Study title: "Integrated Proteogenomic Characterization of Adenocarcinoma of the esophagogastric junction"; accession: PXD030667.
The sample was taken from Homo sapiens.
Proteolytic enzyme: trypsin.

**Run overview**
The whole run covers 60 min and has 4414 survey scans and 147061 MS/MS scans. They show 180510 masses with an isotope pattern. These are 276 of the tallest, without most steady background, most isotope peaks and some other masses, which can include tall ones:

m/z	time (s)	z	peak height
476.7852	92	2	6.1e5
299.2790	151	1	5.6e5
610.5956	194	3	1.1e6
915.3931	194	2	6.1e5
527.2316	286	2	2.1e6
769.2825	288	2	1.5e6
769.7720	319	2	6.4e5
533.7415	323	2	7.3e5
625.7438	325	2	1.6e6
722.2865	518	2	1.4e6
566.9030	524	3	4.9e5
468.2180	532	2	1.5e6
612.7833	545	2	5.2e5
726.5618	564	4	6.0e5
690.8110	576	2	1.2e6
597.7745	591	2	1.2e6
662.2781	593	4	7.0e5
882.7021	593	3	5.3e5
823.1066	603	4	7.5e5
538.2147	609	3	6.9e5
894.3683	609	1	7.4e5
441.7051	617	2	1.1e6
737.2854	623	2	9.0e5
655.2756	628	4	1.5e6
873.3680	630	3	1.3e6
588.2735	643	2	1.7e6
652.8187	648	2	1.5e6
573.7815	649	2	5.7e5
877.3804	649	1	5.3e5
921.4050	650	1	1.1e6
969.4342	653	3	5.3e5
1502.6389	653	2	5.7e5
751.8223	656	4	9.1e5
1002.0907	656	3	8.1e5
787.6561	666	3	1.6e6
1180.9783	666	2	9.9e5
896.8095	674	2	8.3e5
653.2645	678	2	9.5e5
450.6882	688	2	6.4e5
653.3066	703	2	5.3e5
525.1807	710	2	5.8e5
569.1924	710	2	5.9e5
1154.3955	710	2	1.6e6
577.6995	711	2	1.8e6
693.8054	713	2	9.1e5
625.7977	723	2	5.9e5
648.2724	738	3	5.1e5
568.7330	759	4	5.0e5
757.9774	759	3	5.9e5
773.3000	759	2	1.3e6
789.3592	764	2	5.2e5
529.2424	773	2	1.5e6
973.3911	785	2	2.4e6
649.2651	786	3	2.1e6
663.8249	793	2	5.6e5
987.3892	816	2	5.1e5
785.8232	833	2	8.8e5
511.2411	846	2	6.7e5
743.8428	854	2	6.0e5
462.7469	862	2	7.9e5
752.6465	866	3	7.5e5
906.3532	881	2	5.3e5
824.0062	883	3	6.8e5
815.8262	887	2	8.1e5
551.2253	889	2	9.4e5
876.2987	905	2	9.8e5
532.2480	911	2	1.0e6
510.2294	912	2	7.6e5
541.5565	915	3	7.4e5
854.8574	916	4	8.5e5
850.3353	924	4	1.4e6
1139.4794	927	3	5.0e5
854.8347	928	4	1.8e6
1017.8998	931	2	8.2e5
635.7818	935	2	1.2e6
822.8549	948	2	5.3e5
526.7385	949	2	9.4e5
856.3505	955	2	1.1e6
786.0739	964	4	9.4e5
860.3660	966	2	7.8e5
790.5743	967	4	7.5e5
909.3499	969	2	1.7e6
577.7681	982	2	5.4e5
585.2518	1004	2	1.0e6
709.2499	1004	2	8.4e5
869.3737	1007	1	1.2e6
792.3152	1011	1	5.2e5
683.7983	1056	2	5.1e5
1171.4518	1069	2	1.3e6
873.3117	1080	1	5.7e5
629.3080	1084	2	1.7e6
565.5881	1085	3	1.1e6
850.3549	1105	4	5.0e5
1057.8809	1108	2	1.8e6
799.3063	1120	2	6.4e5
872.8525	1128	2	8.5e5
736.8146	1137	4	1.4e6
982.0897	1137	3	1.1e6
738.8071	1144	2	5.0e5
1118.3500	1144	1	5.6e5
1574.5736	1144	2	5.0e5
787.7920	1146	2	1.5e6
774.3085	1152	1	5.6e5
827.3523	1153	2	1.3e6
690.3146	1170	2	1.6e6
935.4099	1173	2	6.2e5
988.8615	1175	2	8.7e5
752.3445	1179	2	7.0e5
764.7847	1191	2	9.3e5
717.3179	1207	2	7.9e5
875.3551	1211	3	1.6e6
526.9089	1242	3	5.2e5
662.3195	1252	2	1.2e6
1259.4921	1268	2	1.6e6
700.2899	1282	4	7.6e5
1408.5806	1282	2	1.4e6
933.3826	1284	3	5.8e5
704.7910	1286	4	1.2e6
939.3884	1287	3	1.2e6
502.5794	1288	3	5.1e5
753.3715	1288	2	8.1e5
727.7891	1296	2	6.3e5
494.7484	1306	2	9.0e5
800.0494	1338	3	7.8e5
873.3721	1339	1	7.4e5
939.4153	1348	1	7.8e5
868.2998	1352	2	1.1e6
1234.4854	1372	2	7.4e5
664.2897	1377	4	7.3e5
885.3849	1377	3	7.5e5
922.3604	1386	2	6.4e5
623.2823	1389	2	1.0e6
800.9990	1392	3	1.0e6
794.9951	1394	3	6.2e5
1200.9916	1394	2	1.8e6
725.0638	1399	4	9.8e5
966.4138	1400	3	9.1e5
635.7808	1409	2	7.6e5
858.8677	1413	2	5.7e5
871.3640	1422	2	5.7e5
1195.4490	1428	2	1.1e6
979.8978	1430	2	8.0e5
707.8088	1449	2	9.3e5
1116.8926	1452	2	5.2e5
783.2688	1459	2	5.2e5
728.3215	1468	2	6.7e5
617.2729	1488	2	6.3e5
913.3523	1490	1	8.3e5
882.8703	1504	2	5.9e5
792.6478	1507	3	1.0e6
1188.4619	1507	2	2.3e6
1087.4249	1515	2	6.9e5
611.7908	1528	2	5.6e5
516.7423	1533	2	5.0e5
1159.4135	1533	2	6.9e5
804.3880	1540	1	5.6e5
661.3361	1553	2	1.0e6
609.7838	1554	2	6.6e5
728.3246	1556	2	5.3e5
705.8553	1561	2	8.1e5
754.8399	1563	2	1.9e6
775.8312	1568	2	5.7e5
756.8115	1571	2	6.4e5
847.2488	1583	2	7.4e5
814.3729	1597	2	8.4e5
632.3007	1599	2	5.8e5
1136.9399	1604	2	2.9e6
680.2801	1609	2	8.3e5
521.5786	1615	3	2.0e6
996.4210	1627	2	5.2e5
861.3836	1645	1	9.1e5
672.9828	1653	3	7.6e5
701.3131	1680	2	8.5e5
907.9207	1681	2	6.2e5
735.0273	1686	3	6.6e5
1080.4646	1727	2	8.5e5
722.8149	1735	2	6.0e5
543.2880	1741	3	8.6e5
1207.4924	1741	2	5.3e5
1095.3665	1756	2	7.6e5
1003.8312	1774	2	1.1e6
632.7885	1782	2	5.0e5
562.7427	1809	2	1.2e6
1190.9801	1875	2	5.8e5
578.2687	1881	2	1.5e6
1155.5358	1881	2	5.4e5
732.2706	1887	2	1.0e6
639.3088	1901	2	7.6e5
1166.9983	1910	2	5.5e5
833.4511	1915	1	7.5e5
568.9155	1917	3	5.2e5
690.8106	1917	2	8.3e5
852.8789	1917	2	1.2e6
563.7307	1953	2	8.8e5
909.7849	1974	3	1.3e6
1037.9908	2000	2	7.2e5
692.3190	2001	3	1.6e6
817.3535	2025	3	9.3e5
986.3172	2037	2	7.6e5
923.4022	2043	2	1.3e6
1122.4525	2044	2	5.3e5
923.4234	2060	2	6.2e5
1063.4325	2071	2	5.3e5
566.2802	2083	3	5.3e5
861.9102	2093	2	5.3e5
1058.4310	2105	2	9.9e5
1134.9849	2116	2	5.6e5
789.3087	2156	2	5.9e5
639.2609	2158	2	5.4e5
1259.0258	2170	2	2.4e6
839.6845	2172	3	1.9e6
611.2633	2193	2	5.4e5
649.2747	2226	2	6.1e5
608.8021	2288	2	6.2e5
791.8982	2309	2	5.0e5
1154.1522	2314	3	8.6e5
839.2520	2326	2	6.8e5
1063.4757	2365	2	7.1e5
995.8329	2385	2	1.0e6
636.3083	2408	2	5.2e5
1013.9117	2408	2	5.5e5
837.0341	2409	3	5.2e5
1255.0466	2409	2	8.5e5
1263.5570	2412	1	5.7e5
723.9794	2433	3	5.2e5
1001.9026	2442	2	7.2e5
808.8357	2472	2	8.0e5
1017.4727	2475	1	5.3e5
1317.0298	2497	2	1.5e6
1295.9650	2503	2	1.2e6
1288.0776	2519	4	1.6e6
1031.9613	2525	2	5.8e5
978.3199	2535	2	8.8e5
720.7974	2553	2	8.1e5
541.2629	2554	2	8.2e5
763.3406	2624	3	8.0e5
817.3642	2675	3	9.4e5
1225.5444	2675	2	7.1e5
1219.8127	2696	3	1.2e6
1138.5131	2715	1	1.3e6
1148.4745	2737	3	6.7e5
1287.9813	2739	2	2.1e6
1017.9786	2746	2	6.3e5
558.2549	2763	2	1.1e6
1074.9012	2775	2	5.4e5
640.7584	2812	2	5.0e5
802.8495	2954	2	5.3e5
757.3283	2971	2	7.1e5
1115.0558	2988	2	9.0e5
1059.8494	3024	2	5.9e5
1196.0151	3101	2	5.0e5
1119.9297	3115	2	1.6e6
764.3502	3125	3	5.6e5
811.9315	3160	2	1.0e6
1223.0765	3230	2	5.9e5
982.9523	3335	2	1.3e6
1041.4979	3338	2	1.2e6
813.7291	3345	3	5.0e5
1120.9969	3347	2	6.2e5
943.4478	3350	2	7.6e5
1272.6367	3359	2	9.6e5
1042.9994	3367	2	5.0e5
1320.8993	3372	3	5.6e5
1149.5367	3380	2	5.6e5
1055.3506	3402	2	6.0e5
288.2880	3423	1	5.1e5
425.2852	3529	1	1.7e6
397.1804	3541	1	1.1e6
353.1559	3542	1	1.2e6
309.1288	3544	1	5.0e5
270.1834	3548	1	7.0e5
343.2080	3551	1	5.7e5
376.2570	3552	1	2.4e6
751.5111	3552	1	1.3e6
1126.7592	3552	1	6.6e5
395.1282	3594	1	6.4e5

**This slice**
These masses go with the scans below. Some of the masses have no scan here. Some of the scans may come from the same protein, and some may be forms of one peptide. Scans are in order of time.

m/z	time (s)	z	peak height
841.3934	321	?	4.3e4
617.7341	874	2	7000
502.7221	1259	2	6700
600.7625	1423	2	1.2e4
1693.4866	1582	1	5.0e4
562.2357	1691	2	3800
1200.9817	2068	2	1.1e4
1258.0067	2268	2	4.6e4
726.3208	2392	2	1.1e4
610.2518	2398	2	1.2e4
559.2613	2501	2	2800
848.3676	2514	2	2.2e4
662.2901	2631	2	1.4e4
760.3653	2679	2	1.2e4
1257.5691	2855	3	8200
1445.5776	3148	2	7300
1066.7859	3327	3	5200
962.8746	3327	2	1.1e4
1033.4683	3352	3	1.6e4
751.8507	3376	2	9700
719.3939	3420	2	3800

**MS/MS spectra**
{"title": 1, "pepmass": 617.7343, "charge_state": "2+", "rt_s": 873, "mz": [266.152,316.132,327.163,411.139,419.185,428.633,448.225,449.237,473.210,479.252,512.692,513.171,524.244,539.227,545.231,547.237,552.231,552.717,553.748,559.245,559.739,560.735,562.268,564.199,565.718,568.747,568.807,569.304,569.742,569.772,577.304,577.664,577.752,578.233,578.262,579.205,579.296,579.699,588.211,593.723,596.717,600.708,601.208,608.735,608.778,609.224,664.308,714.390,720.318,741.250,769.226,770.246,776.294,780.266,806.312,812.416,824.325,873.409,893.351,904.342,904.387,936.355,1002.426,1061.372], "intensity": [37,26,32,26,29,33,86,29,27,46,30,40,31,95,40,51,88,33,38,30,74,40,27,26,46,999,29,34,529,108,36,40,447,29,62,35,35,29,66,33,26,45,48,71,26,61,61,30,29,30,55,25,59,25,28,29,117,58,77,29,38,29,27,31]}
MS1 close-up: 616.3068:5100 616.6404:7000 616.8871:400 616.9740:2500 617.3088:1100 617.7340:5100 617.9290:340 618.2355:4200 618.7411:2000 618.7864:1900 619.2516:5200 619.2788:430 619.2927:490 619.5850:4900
Candidate peptides:
  SRS[Phospho]C[Carbamidomethyl]SESWR [70%]
  S[Phospho]RSC[Carbamidomethyl]SESWR [25%]
Peak identities, assuming the first: 448.225 = y3+; 664.308 = y5+; 824.325 = y6+; 411.139 = b3+; 806.312 = y6-H2O+; 893.351 = y7-H3PO4+; 565.718 = y8-NH3++; 769.226 = b6-H2O+; 776.294 = b7-H3PO4+; 428.633 = b7-H2O++; 568.747 = precursor-H3PO4++; 608.735 = precursor-H2O++; 609.224 = precursor-NH3++

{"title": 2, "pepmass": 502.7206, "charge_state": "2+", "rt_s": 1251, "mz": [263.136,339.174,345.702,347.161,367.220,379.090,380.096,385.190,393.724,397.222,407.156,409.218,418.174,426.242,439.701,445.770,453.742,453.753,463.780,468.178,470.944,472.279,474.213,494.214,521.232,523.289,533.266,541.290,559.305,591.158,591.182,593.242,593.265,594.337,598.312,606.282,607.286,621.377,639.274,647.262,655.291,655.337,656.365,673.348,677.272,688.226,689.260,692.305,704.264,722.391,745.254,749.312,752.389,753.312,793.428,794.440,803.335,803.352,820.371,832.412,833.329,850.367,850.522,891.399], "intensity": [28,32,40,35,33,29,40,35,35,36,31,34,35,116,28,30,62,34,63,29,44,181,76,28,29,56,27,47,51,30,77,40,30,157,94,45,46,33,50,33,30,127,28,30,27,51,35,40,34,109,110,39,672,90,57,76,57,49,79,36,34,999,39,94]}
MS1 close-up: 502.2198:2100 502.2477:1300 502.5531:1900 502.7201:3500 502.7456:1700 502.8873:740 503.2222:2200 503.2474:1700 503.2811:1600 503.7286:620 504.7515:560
Candidate peptides:
  GPPNS[Phospho]PDLK [99%]
Peak identities: 472.279 = y4+; 639.274 = y5+; 753.312 = y6+; 850.367 = y7+; 474.213 = y8++; 745.254 = b7+; 541.290 = y5-H3PO4+; 655.337 = y6-H3PO4+; 752.389 = y7-H3PO4+; 453.742 = precursor-H3PO4++; 494.214 = precursor-NH3++; 591.182 = internal PNS[Phospho]PD; 704.264 = internal PNS[Phospho]PDL

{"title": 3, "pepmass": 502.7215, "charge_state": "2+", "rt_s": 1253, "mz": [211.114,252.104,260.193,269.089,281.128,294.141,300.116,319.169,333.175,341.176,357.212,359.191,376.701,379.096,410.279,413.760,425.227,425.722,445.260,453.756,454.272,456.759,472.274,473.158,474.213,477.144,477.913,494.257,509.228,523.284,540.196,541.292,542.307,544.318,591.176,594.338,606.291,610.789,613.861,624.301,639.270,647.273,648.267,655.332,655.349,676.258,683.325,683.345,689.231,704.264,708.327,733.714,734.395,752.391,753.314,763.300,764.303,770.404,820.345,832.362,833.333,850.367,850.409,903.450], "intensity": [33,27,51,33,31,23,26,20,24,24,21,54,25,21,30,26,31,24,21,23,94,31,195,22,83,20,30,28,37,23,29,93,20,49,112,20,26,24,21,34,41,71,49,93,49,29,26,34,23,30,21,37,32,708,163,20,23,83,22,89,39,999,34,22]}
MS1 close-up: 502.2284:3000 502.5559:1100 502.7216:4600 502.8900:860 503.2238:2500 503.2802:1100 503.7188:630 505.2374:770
Same precursor as scan 2 and at about the same time. The peaks in common include scan 2's y4+, y5+, y6+, y7+ and y8++.
Candidate peptides:
  GPPNS[Phospho]PDLK [99%]
Peak identities: 260.193 = y2+; 472.274 = y4+; 639.270 = y5+; 753.314 = y6+; 850.367 = y7+; 474.213 = y8++; 357.212 = y3-H2O+; 541.292 = y5-H3PO4+; 655.332 = y6-H3PO4+; 752.391 = y7-H3PO4+; 832.362 = y7-H2O+; 833.333 = y7-NH3+; 376.701 = y7-H3PO4++; 425.227 = y8-H3PO4++; 647.273 = b7-H3PO4+; 591.176 = internal PNS[Phospho]PD; 704.264 = internal PNS[Phospho]PDL

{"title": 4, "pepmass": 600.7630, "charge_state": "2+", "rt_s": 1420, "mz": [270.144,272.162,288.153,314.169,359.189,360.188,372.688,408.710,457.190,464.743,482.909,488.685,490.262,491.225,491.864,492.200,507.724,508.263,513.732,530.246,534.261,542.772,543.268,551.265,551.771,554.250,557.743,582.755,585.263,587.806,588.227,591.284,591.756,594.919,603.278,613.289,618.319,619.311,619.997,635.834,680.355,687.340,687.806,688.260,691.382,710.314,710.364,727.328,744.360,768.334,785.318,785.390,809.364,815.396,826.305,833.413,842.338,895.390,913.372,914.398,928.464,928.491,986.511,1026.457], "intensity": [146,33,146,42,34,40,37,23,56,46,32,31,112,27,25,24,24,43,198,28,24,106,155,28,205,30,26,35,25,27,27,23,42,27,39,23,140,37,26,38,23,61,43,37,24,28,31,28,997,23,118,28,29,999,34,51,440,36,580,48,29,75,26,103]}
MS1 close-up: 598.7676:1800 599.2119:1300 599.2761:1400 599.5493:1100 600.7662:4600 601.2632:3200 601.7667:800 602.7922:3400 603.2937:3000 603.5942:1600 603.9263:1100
Candidate peptides:
  SSLAGS[Phospho]QDLSR [99%]
Peak identities: 490.262 = y4+; 618.319 = y5+; 785.318 = y6+; 842.338 = y7+; 913.372 = y8+; 457.190 = y8++; 1026.457 = y9+; 513.732 = y9++; 288.153 = b3+; 359.189 = b4+; 826.305 = b8+; 687.340 = y6-H3PO4+; 744.360 = y7-H3PO4+; 372.688 = y7-H3PO4++; 815.396 = y8-H3PO4+; 928.491 = y9-H3PO4+; 464.743 = y9-H3PO4++; 508.263 = y10-H3PO4++; 270.144 = b3-H2O+; 613.289 = b7-H3PO4+; 551.771 = precursor-H3PO4++; 591.756 = precursor-H2O++; 272.162 = internal SLA

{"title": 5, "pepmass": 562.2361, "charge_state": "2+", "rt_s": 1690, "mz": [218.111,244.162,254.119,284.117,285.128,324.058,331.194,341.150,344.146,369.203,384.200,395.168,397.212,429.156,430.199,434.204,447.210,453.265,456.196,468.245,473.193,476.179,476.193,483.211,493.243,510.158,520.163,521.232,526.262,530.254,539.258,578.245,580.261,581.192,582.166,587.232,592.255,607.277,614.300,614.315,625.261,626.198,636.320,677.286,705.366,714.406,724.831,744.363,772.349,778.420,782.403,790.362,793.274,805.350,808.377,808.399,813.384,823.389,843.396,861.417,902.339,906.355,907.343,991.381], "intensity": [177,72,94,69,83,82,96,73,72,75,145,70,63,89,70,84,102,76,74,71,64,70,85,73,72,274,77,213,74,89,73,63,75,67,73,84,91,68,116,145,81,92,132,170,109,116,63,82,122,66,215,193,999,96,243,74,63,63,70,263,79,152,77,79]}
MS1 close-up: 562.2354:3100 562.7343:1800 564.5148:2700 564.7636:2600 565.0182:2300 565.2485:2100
Candidate peptides:
  SSS[Phospho]PAPADIAQ [55%]
  S[Phospho]SSPAPADIAQ [30%]
  SS[Phospho]SPAPADIAQ [15%]
Peak identities, assuming the first: 218.111 = y2+; 331.194 = y3+; 614.315 = y6+; 782.403 = y8+; 510.158 = b5+; 793.274 = b8+; 906.355 = b9+; 324.058 = b3-H2O+; 341.150 = b4-H3PO4+; 808.377 = b9-H3PO4+; 468.245 = internal PADIA

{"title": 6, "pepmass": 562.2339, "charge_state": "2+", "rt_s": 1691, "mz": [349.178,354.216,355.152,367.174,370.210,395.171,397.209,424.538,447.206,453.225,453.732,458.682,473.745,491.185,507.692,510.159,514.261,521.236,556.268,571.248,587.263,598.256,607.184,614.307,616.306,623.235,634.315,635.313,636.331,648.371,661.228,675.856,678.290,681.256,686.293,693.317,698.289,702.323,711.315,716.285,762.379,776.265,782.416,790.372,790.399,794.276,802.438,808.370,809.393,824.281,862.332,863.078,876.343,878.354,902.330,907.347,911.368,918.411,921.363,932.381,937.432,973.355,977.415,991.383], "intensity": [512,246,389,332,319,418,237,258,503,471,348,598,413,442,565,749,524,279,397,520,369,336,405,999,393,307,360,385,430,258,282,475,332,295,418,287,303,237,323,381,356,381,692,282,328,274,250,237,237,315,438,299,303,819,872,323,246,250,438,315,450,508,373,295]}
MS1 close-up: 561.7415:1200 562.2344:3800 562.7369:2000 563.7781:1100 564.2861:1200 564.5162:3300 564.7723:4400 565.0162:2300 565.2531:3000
Candidate peptides:
  SSS[Phospho]PAPADIAQ [25%]
  SS[Phospho]SPAPADIAQ [5%]
  S[Phospho]SSPAPADIAQ [5%]
Peak identities, assuming the first: 614.307 = y6+; 782.416 = y8+; 510.159 = b5+; 977.415 = b10+; 932.381 = y9-NH3+; 808.370 = b9-H3PO4+

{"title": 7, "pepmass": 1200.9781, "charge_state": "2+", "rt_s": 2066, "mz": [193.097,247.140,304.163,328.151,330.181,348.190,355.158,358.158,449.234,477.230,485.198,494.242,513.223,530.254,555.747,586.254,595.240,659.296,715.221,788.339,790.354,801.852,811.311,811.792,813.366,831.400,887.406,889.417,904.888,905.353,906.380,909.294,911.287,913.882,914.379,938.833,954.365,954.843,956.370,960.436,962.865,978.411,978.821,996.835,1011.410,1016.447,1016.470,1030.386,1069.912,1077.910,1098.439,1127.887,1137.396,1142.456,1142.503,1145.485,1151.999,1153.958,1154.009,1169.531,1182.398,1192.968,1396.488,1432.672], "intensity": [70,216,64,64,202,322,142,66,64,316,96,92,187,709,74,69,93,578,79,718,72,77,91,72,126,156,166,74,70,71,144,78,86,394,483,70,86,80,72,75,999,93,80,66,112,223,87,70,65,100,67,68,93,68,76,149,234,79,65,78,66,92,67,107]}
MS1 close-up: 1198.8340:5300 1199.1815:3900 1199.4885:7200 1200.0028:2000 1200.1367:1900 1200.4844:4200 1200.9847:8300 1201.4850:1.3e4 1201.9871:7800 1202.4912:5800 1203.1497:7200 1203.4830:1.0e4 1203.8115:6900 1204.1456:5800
Candidate peptides:
  FVTEPQEES[Phospho]EEEVEEPEER [99%]
Peak identities: 304.163 = y2+; 530.254 = y4+; 659.296 = y5+; 788.339 = y6+; 887.406 = y7+; 1016.447 = y8+; 1145.485 = y9+; 962.865 = y15++; 1077.910 = y17++; 247.140 = b2+; 348.190 = b3+; 477.230 = b4+; 960.436 = b8+; 513.223 = y4-NH3+; 913.882 = y15-H3PO4++; 330.181 = b3-H2O+; 813.366 = b7-H2O+; 449.234 = a4+; 1151.999 = precursor-H3PO4++; 328.151 = internal TEP; 355.158 = internal EPQ; 358.158 = internal EEV; 914.379 = y15-H3PO4++ isotope

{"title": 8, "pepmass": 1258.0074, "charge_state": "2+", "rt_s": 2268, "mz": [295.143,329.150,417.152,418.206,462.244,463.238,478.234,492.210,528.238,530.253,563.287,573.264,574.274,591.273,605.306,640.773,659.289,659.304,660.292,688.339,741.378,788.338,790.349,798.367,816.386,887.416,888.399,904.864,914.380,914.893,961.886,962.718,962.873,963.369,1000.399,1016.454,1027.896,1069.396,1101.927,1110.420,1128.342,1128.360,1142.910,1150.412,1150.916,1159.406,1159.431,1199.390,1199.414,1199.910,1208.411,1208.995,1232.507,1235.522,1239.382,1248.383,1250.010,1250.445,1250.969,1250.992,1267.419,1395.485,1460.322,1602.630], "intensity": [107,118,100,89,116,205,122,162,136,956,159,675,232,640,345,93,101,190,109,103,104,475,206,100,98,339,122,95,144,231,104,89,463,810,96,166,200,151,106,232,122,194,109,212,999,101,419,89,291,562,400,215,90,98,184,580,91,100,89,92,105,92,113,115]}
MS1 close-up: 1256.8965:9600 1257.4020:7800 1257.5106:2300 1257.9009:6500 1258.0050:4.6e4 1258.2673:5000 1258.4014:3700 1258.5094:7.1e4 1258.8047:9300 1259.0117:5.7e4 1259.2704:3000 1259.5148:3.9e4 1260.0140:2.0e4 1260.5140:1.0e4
Relative to scan 7, the neutral mass is about 114.06 Da heavier. Recurring here: scan 7's y4+, y5+, y6+, y7+, y8+ and y15++. Shifted by that mass: that scan's b3+ to 462.244 (b5+ here).
Candidate peptides:
  GGFVTEPQEES[Phospho]EEEVEEPEER [90%]
Peak identities: 530.253 = y4+; 659.304 = y5+; 788.338 = y6+; 887.416 = y7+; 1016.454 = y8+; 962.873 = y15++; 462.244 = b5+; 591.273 = b6+; 688.339 = b7+; 816.386 = b8+; 1069.396 = y17-NH3++; 573.264 = b6-H2O+; 798.367 = b8-H2O+; 563.287 = a6+; 1208.995 = precursor-H3PO4++; 963.369 = y15++ isotope

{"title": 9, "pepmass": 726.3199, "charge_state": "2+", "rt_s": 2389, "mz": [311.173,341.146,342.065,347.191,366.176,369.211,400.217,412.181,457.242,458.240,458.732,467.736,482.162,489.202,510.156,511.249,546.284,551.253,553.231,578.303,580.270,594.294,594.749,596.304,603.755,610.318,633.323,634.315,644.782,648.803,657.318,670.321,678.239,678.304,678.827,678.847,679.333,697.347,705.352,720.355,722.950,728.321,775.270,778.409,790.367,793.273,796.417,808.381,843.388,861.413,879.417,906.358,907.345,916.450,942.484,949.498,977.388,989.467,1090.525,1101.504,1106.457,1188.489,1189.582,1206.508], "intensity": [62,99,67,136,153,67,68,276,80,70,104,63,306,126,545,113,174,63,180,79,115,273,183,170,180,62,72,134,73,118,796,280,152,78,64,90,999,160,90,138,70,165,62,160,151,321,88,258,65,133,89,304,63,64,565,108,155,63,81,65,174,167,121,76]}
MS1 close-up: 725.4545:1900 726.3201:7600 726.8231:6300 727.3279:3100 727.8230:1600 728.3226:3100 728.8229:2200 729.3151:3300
Candidate peptides:
  SSS[Phospho]PAPADIAQTVQ [60%]
  S[Phospho]SSPAPADIAQTVQ [25%]
  SS[Phospho]SPAPADIAQTVQ [15%]
Peak identities, assuming the first: 347.191 = y3+; 546.284 = y5+; 942.484 = y9+; 342.065 = b3+; 510.156 = b5+; 678.239 = b7+; 793.273 = b8+; 906.358 = b9+; 977.388 = b10+; 1206.508 = b12+; 457.242 = y4-H2O+; 341.146 = b4-H3PO4+; 412.181 = b5-H3PO4+; 580.270 = b7-H3PO4+; 775.270 = b8-H2O+; 808.381 = b9-H3PO4+; 879.417 = b10-H3PO4+; 1188.489 = b12-H2O+; 482.162 = a5+; 400.217 = internal AQTV; 596.304 = internal PADIAQ

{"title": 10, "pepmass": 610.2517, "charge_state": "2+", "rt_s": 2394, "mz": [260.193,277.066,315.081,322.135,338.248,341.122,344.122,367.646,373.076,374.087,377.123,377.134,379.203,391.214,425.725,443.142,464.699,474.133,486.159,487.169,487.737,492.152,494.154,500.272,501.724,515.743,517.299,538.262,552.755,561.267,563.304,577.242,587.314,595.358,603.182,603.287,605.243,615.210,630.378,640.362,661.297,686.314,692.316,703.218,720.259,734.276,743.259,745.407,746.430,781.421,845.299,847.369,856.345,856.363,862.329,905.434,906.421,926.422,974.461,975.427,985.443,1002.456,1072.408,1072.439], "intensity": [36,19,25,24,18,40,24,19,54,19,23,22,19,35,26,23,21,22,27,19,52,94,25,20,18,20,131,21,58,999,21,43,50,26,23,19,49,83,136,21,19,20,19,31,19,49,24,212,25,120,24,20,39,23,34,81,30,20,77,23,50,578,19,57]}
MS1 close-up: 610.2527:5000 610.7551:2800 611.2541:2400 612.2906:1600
Candidate peptides:
  FS[Phospho]C[Carbamidomethyl]DIEQLK [99%]
Peak identities: 260.193 = y2+; 517.299 = y4+; 630.378 = y5+; 745.407 = y6+; 905.434 = y7+; 1072.439 = y8+; 703.218 = b5+; 500.272 = y4-NH3+; 974.461 = y8-H3PO4+; 487.737 = y8-H3PO4++; 377.123 = b3-H3PO4+; 492.152 = b4-H3PO4+; 605.243 = b5-H3PO4+; 734.276 = b6-H3PO4+; 862.329 = b7-H3PO4+; 975.427 = b8-H3PO4+; 561.267 = precursor-H3PO4++

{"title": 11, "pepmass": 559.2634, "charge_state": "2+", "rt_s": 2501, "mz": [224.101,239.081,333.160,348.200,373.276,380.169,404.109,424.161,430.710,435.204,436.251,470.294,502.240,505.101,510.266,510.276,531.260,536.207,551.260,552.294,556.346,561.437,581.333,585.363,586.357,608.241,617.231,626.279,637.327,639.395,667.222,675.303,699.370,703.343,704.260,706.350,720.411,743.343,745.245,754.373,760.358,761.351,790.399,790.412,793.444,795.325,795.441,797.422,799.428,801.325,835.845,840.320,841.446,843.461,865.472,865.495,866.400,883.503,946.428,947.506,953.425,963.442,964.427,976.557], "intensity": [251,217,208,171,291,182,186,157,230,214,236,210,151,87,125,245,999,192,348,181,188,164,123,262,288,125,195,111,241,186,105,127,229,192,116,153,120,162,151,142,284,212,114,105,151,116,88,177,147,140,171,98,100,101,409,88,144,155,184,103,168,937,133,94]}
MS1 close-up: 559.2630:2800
Candidate peptides:
  GPPNS[Phospho]PDLKL [99%]
Peak identities: 373.276 = y3+; 963.442 = y8+; 745.245 = b7+; 470.294 = y4-H2O+; 865.472 = y8-H3PO4+; 760.358 = b8-H3PO4+; 840.320 = b8-H2O+; 510.276 = precursor-H3PO4++; 704.260 = internal PNS[Phospho]PDL

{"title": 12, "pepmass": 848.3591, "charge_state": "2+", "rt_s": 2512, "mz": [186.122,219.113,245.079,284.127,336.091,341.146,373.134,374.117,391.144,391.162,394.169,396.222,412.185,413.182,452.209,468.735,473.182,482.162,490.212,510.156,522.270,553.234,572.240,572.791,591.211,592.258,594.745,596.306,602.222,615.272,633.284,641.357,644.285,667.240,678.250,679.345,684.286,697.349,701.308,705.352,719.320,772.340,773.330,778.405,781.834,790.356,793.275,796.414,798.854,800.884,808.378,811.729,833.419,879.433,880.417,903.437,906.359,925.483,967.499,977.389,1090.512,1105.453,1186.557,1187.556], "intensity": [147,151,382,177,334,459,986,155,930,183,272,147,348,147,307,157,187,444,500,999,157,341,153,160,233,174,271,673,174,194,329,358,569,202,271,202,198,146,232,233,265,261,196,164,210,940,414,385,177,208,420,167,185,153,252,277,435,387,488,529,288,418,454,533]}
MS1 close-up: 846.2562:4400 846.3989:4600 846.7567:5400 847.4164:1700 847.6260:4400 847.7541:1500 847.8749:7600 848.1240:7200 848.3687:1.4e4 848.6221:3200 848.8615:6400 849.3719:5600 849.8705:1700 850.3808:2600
Candidate peptides:
  SSS[Phospho]PAPADIAQTVQED [65%]
  SS[Phospho]SPAPADIAQTVQED [15%]
  S[Phospho]SSPAPADIAQTVQED [15%]
Peak identities, assuming the first: 391.144 = y3+; 490.212 = y4+; 719.320 = y6+; 790.356 = y7+; 903.437 = y8+; 1186.557 = y11+; 510.156 = b5+; 678.250 = b7+; 793.275 = b8+; 906.359 = b9+; 977.389 = b10+; 1105.453 = b11+; 245.079 = y2-H2O+; 373.134 = y3-H2O+; 374.117 = y3-NH3+; 473.182 = y4-NH3+; 701.308 = y6-H2O+; 772.340 = y7-H2O+; 773.330 = y7-NH3+; 341.146 = b4-H3PO4+; 412.185 = b5-H3PO4+; 808.378 = b9-H3PO4+; 482.162 = a5+; 596.306 = internal PADIAQ; 1187.556 = y11+ isotope

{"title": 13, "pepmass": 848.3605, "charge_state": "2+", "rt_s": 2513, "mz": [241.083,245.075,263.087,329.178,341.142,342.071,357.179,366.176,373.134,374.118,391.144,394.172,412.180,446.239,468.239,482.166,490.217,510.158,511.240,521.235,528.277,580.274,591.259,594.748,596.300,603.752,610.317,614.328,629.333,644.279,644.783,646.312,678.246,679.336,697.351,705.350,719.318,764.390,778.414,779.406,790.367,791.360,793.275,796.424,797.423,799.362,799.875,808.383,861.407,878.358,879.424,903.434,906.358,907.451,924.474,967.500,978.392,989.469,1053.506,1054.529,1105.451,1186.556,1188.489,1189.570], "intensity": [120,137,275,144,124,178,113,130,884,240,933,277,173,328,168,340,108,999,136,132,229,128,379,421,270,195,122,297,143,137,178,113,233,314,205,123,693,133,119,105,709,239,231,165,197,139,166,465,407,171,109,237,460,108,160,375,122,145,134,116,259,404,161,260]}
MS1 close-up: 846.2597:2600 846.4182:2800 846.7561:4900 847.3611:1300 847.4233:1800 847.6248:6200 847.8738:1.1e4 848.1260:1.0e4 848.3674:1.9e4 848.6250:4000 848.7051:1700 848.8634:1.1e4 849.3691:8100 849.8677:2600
Candidate peptides:
  SSS[Phospho]PAPADIAQTVQED [80%]
  SS[Phospho]SPAPADIAQTVQED [15%]
Peak identities, assuming the first: 263.087 = y2+; 391.144 = y3+; 490.217 = y4+; 591.259 = y5+; 719.318 = y6+; 903.434 = y8+; 1186.556 = y11+; 342.071 = b3+; 510.158 = b5+; 678.246 = b7+; 793.275 = b8+; 906.358 = b9+; 1105.451 = b11+; 245.075 = y2-H2O+; 373.134 = y3-H2O+; 374.118 = y3-NH3+; 341.142 = b4-H3PO4+; 412.180 = b5-H3PO4+; 580.274 = b7-H3PO4+; 808.383 = b9-H3PO4+; 879.424 = b10-H3PO4+; 1188.489 = b12-H2O+; 482.166 = a5+; 878.358 = a9+; 799.362 = precursor-H3PO4++; 357.179 = internal VQE; 596.300 = internal PADIAQ

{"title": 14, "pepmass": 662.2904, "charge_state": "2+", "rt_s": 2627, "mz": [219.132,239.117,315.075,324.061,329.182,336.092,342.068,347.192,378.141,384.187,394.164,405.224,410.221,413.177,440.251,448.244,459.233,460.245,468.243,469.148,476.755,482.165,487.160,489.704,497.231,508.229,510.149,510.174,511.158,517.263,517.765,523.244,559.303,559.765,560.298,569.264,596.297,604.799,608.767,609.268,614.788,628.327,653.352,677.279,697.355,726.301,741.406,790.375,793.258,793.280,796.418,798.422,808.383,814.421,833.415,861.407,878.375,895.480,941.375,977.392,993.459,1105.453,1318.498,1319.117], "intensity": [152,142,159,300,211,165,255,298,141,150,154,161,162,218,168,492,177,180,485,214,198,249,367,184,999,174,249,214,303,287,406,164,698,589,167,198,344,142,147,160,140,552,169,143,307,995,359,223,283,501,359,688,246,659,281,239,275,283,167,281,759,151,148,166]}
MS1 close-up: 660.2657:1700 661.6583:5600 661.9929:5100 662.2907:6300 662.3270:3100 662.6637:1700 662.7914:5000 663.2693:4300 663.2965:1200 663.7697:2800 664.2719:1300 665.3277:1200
Candidate peptides:
  SSS[Phospho]PAPADIAQTV [75%]
  SS[Phospho]SPAPADIAQTV [15%]
  S[Phospho]SSPAPADIAQTV [5%]
Peak identities, assuming the first: 219.132 = y2+; 347.192 = y3+; 814.421 = y8+; 342.068 = b3+; 510.149 = b5+; 793.280 = b8+; 977.392 = b10+; 1105.453 = b11+; 329.182 = y3-H2O+; 628.327 = y6-H2O+; 796.418 = y8-H2O+; 324.061 = b3-H2O+; 808.383 = b9-H3PO4+; 482.165 = a5+; 336.092 = internal S[Phospho]PA; 468.243 = internal PADIA; 596.297 = internal PADIAQ

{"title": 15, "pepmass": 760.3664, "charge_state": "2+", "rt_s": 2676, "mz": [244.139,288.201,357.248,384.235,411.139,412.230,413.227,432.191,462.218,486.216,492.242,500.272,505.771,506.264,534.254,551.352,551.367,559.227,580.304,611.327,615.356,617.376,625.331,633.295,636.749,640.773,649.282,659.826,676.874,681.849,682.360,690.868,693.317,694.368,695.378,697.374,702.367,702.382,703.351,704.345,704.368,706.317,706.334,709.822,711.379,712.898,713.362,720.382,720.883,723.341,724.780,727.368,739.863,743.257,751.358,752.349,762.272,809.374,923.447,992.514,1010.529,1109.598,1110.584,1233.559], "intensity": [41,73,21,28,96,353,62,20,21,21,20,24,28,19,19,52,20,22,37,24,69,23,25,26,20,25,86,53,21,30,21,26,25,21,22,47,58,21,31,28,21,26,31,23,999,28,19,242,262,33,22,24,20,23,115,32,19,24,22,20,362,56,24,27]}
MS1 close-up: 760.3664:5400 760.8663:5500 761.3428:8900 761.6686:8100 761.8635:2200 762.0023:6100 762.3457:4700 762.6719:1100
Candidate peptides:
  SRS[Phospho]VPVSFYEIR [60%]
  S[Phospho]RSVPVSFYEIR [40%]
Peak identities, assuming the first: 288.201 = y2+; 580.304 = y4+; 727.368 = y5+; 1010.529 = y8+; 505.771 = y8++; 1109.598 = y9+; 244.139 = b2+; 411.139 = b3+; 706.334 = b6+; 992.514 = y8-H2O+; 412.230 = b4-H3PO4+; 695.378 = b7-H3PO4+; 711.379 = precursor-H3PO4++; 751.358 = precursor-H2O++

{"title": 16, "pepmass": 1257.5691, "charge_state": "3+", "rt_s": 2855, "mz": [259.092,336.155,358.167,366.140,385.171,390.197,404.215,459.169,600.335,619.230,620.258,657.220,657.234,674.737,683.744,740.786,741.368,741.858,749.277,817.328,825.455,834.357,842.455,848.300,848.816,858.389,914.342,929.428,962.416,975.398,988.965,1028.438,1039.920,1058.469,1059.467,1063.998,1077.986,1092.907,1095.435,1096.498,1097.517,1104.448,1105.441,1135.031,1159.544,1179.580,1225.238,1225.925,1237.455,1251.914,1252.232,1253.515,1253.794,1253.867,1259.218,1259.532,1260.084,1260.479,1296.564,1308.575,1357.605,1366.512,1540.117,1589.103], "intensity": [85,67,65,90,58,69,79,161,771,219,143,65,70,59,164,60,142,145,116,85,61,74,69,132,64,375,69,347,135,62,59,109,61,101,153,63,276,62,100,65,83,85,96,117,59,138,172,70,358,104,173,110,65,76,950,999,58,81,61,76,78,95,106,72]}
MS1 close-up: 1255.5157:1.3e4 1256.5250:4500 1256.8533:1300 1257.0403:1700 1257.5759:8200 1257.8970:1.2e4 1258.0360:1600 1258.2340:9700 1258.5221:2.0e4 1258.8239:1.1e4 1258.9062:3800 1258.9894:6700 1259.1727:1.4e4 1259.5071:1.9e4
Candidate peptides:
  GPPNS[Phospho]PDLKLSDSDIPGSSEESPQVVEAPGTESDPR [50%]
  GPPNSPDLKLS[Phospho]DSDIPGSSEESPQVVEAPGTESDPR [5%]
Peak identities, assuming the first: 858.389 = y8+; 929.428 = y9+; 1058.469 = y10+; 741.368 = y14++; 1077.986 = y21++; 1028.438 = b20-H2O++; 1096.498 = b22-H3PO4++

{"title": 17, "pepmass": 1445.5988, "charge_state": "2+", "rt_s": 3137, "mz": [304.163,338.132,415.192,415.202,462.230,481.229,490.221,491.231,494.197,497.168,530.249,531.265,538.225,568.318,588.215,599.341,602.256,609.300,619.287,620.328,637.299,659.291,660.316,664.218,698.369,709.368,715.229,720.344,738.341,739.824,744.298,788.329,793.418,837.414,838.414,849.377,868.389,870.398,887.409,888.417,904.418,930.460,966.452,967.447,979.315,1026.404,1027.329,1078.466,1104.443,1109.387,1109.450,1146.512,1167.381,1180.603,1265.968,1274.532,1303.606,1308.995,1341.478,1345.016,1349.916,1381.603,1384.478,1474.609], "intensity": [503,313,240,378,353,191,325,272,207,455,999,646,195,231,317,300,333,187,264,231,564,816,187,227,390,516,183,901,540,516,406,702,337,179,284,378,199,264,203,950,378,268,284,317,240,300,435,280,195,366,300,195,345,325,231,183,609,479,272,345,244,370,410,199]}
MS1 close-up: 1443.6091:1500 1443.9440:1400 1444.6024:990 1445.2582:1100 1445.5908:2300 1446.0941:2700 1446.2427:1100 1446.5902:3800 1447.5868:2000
Against scan 8, the neutral mass is about 375.18 Da heavier. Shared peaks include that scan's y4+, y5+, y6+ and y7+. Shifted by that mass: scan 8's b5+ to 837.414 (b8+ here), b6+ to 966.452 (b9+ here).
Candidate peptides:
  EVFGGFVTEPQEES[Phospho]EEEVEEPEER [90%]
Peak identities: 304.163 = y2+; 530.249 = y4+; 659.291 = y5+; 788.329 = y6+; 887.409 = y7+; 1274.532 = y10+; 490.221 = b5+; 637.299 = b6+; 837.414 = b8+; 966.452 = b9+; 415.192 = y3-H2O+; 870.398 = y7-NH3+; 1078.466 = y18-H3PO4++; 415.202 = b4-H2O+; 619.287 = b6-H2O+; 1303.606 = b12-NH3+; 462.230 = a5+; 609.300 = a6+; 967.447 = b9+ isotope

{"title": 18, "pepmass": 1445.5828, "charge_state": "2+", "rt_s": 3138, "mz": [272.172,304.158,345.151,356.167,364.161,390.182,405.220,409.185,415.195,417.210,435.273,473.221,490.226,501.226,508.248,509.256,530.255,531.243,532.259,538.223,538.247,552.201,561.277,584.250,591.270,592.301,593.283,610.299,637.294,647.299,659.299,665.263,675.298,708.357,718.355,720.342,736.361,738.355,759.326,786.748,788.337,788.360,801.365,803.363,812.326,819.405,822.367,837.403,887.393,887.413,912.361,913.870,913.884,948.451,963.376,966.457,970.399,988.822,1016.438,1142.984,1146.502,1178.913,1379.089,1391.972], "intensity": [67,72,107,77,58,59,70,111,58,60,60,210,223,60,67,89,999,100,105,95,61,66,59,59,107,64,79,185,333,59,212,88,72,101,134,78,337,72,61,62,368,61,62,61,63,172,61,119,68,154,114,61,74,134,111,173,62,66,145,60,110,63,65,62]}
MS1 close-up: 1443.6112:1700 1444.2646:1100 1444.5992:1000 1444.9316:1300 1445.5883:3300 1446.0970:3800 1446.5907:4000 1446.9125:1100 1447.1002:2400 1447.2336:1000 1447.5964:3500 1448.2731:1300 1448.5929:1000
Same precursor as scan 17 and at about the same time. Recurring here: that scan's b6+, b8+, b9+, y2+, y4+, y5+, y6+ and y7+.
Candidate peptides:
  EVFGGFVTEPQEES[Phospho]EEEVEEPEER [90%]
Peak identities: 304.158 = y2+; 530.255 = y4+; 659.299 = y5+; 788.337 = y6+; 887.413 = y7+; 1016.438 = y8+; 490.226 = b5+; 637.294 = b6+; 736.361 = b7+; 837.403 = b8+; 966.457 = b9+; 913.884 = y15-H3PO4++; 415.195 = b4-H2O+; 718.355 = b7-H2O+; 819.405 = b8-H2O+; 948.451 = b9-H2O+; 409.185 = internal FGGF

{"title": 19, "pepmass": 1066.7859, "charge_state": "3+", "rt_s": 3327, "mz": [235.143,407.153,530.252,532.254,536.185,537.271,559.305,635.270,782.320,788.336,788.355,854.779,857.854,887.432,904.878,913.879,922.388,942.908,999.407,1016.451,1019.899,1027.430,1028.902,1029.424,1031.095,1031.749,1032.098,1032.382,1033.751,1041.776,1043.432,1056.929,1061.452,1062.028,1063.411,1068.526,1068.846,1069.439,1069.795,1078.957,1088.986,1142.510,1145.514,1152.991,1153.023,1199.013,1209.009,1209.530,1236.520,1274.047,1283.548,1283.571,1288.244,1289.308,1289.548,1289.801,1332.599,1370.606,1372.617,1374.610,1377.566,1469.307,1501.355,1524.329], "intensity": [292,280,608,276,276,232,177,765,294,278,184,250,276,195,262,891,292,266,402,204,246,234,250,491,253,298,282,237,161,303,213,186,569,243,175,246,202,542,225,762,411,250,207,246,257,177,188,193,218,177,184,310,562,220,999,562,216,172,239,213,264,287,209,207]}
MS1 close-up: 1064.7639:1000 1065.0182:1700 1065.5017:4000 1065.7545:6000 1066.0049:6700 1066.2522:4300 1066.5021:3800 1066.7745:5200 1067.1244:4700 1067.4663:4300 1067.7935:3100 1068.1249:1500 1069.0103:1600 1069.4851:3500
Candidate peptides:
  YQDEVFGGFVTEPQEES[Dehydrated]EEEVEEPEER [25%]
Peak identities: 530.252 = y4+; 788.336 = y6+; 1016.451 = y8+; 913.879 = y15++; 1028.902 = y17++; 1209.009 = y21++; 407.153 = b3+; 536.185 = b4+; 635.270 = b5+; 782.320 = b6+; 1043.432 = b9+; 1142.510 = b10+; 1372.617 = b12+; 999.407 = y8-NH3+; 904.878 = y15-H2O++; 1019.899 = y17-H2O++; 1069.439 = y18-H2O++; 1274.047 = y22-NH3++

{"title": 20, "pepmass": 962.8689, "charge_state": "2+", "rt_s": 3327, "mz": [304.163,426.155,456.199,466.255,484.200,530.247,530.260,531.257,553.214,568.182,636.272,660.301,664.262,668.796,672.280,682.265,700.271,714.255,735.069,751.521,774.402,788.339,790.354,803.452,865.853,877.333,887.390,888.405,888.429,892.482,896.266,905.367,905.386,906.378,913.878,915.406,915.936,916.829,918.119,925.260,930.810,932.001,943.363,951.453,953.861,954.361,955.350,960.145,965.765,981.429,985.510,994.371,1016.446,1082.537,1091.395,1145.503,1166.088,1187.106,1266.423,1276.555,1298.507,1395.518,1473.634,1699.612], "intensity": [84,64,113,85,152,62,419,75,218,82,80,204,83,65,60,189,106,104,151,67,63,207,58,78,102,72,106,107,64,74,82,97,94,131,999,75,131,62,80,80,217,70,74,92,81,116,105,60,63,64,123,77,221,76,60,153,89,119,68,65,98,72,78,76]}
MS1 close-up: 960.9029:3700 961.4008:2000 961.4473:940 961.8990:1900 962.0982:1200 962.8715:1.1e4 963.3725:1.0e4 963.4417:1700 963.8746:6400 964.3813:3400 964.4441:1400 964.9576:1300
Against scan 7, the neutral mass is about 476.22 Da lighter. Recurring here: that scan's y2+, y4+, y6+, y8+ and y9+.
Candidate peptides:
  PQEES[Phospho]EEEVEEPEER [99%]
Peak identities: 304.163 = y2+; 530.260 = y4+; 788.339 = y6+; 1016.446 = y8+; 1145.503 = y9+; 1699.612 = y13+; 484.200 = b4+; 1266.423 = b10+; 672.280 = y11-H3PO4++; 682.265 = b6-H3PO4+; 913.878 = precursor-H3PO4++; 953.861 = precursor-H2O++; 954.361 = precursor-NH3++

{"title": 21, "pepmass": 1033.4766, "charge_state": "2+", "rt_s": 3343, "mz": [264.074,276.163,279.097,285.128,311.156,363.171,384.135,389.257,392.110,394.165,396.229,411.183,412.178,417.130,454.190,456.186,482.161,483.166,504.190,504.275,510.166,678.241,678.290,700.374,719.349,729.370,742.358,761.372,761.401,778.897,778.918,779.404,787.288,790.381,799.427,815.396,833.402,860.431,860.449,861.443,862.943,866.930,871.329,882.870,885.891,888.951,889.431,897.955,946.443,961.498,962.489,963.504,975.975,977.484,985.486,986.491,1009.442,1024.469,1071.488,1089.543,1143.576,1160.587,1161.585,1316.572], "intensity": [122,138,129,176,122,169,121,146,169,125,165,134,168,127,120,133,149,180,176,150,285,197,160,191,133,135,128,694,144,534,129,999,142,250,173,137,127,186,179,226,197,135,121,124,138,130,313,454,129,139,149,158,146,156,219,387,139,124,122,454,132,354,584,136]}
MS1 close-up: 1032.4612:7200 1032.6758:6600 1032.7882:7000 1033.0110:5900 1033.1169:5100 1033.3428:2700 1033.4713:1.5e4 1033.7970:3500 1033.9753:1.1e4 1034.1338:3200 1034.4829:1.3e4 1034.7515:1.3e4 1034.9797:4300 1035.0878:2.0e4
Candidate peptides:
  SSS[Phospho]PAPADIAQTVQEDLRT [80%]
  S[Phospho]SSPAPADIAQTVQEDLRT [15%]
  SS[Phospho]SPAPADIAQTVQEDLRT [5%]
Peak identities, assuming the first: 276.163 = y2+; 389.257 = y3+; 504.275 = y4+; 761.372 = y6+; 860.449 = y7+; 961.498 = y8+; 1089.543 = y9+; 1160.587 = y10+; 778.897 = y14++; 862.943 = y16++; 946.443 = y17++; 510.166 = b5+; 678.241 = b7+; 1143.576 = y10-NH3+; 412.178 = b5-H3PO4+; 482.161 = a5+; 1024.469 = precursor-H2O++; 779.404 = y14++ isotope

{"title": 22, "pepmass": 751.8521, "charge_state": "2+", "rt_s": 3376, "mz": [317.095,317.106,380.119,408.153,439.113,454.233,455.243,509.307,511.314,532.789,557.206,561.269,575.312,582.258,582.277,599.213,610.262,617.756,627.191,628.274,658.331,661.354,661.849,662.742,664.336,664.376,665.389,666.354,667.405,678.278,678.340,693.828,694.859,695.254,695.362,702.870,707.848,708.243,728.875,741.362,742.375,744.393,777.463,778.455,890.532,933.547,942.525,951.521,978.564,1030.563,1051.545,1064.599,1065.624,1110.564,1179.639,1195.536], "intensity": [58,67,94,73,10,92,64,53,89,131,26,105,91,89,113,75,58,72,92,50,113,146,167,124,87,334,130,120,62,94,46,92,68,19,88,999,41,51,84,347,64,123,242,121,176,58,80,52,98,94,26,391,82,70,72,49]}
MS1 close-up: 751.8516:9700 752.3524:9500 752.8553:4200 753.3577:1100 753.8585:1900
Candidate peptides:
  T[Phospho]PC[Carbamidomethyl]SSLLPLLNAH [98%]
Peak identities: 454.233 = y4+; 664.376 = y6+; 777.463 = y7+; 890.532 = y8+; 1064.599 = y10+; 661.354 = y12++; 439.113 = b3+; 628.274 = b6-H3PO4+; 708.243 = b6-H2O+; 741.362 = b7-H3PO4+; 702.870 = precursor-H3PO4++; 509.307 = internal PLLNA

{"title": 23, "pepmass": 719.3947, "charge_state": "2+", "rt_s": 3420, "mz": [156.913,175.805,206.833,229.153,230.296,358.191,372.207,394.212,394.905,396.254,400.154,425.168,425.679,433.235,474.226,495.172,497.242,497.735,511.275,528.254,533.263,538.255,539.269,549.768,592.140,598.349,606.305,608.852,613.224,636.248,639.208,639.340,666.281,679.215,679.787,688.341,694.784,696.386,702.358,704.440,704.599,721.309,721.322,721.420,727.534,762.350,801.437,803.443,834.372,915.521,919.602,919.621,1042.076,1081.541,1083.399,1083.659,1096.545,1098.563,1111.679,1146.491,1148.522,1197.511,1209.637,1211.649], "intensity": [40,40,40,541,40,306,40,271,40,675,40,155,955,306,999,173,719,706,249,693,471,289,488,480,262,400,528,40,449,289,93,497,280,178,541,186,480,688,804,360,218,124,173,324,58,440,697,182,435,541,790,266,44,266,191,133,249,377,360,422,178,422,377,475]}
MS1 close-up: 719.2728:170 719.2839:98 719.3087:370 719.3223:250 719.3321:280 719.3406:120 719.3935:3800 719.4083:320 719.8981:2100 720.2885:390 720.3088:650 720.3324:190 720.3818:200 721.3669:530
Candidate peptides: no reliable match

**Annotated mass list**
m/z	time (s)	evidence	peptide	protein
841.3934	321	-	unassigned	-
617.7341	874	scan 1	SRS[Phospho]C[Carbamidomethyl]SESWR (site uncertain)	ARHGEF18
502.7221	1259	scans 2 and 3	GPPNS[Phospho]PDLK	ARHGEF18
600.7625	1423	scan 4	SSLAGS[Phospho]QDLSR	ARHGEF18
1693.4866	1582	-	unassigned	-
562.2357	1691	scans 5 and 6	SSS[Phospho]PAPADIAQ (site uncertain)	G3BP1
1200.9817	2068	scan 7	FVTEPQEES[Phospho]EEEVEEPEER	G3BP1
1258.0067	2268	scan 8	GGFVTEPQEES[Phospho]EEEVEEPEER	G3BP1
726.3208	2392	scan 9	SSS[Phospho]PAPADIAQTVQ (site uncertain)	G3BP1
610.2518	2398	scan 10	FS[Phospho]C[Carbamidomethyl]DIEQLK	SPATS2L
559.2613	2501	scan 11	GPPNS[Phospho]PDLKL	ARHGEF18
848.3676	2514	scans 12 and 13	SSS[Phospho]PAPADIAQTVQED (site uncertain)	G3BP1
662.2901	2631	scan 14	SSS[Phospho]PAPADIAQTV (site uncertain)	G3BP1
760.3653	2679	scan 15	SRS[Phospho]VPVSFYEIR (site uncertain)	ARHGEF18
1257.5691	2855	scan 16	GPPNS[Phospho]PDLKLSDSDIPGSSEESPQVVEAPGTESDPR (only a guess)	ARHGEF18, if the peptide is right
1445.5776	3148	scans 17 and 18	EVFGGFVTEPQEES[Phospho]EEEVEEPEER	G3BP1
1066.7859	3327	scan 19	YQDEVFGGFVTEPQEES[Dehydrated]EEEVEEPEER (only a guess)	G3BP1, if the peptide is right
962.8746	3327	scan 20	PQEES[Phospho]EEEVEEPEER	G3BP1
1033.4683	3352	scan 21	SSS[Phospho]PAPADIAQTVQEDLRT (site uncertain)	G3BP1
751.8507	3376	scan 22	T[Phospho]PC[Carbamidomethyl]SSLLPLLNAH	SPATS2L
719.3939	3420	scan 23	unassigned	-

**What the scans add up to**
- Scans 1, 2, 3, 4, 11 and 15: 5 peptides of Rho guanine nucleotide exchange factor 18 (ARHGEF18, Q6ZSZ5). These scans cover residues 66-76, 83-91, 153-164 and 944-953 of its 1361 residues. Scan 16 may belong here too.
- Scans 5, 7, 8, 9, 12, 13, 14, 17, 18, 20 and 21: 9 peptides of Ras GTPase-activating protein-binding protein 1 (G3BP1, Q13283). These scans cover residues 136-159 and 230-248 of its 466 residues. Scans 6 and 19 may belong here too.
- Scans 10 and 22: 2 peptides of SPATS2-like protein (SPATS2L, Q9NUQ6). These scans cover residues 337-345 and 365-377 of its 558 residues.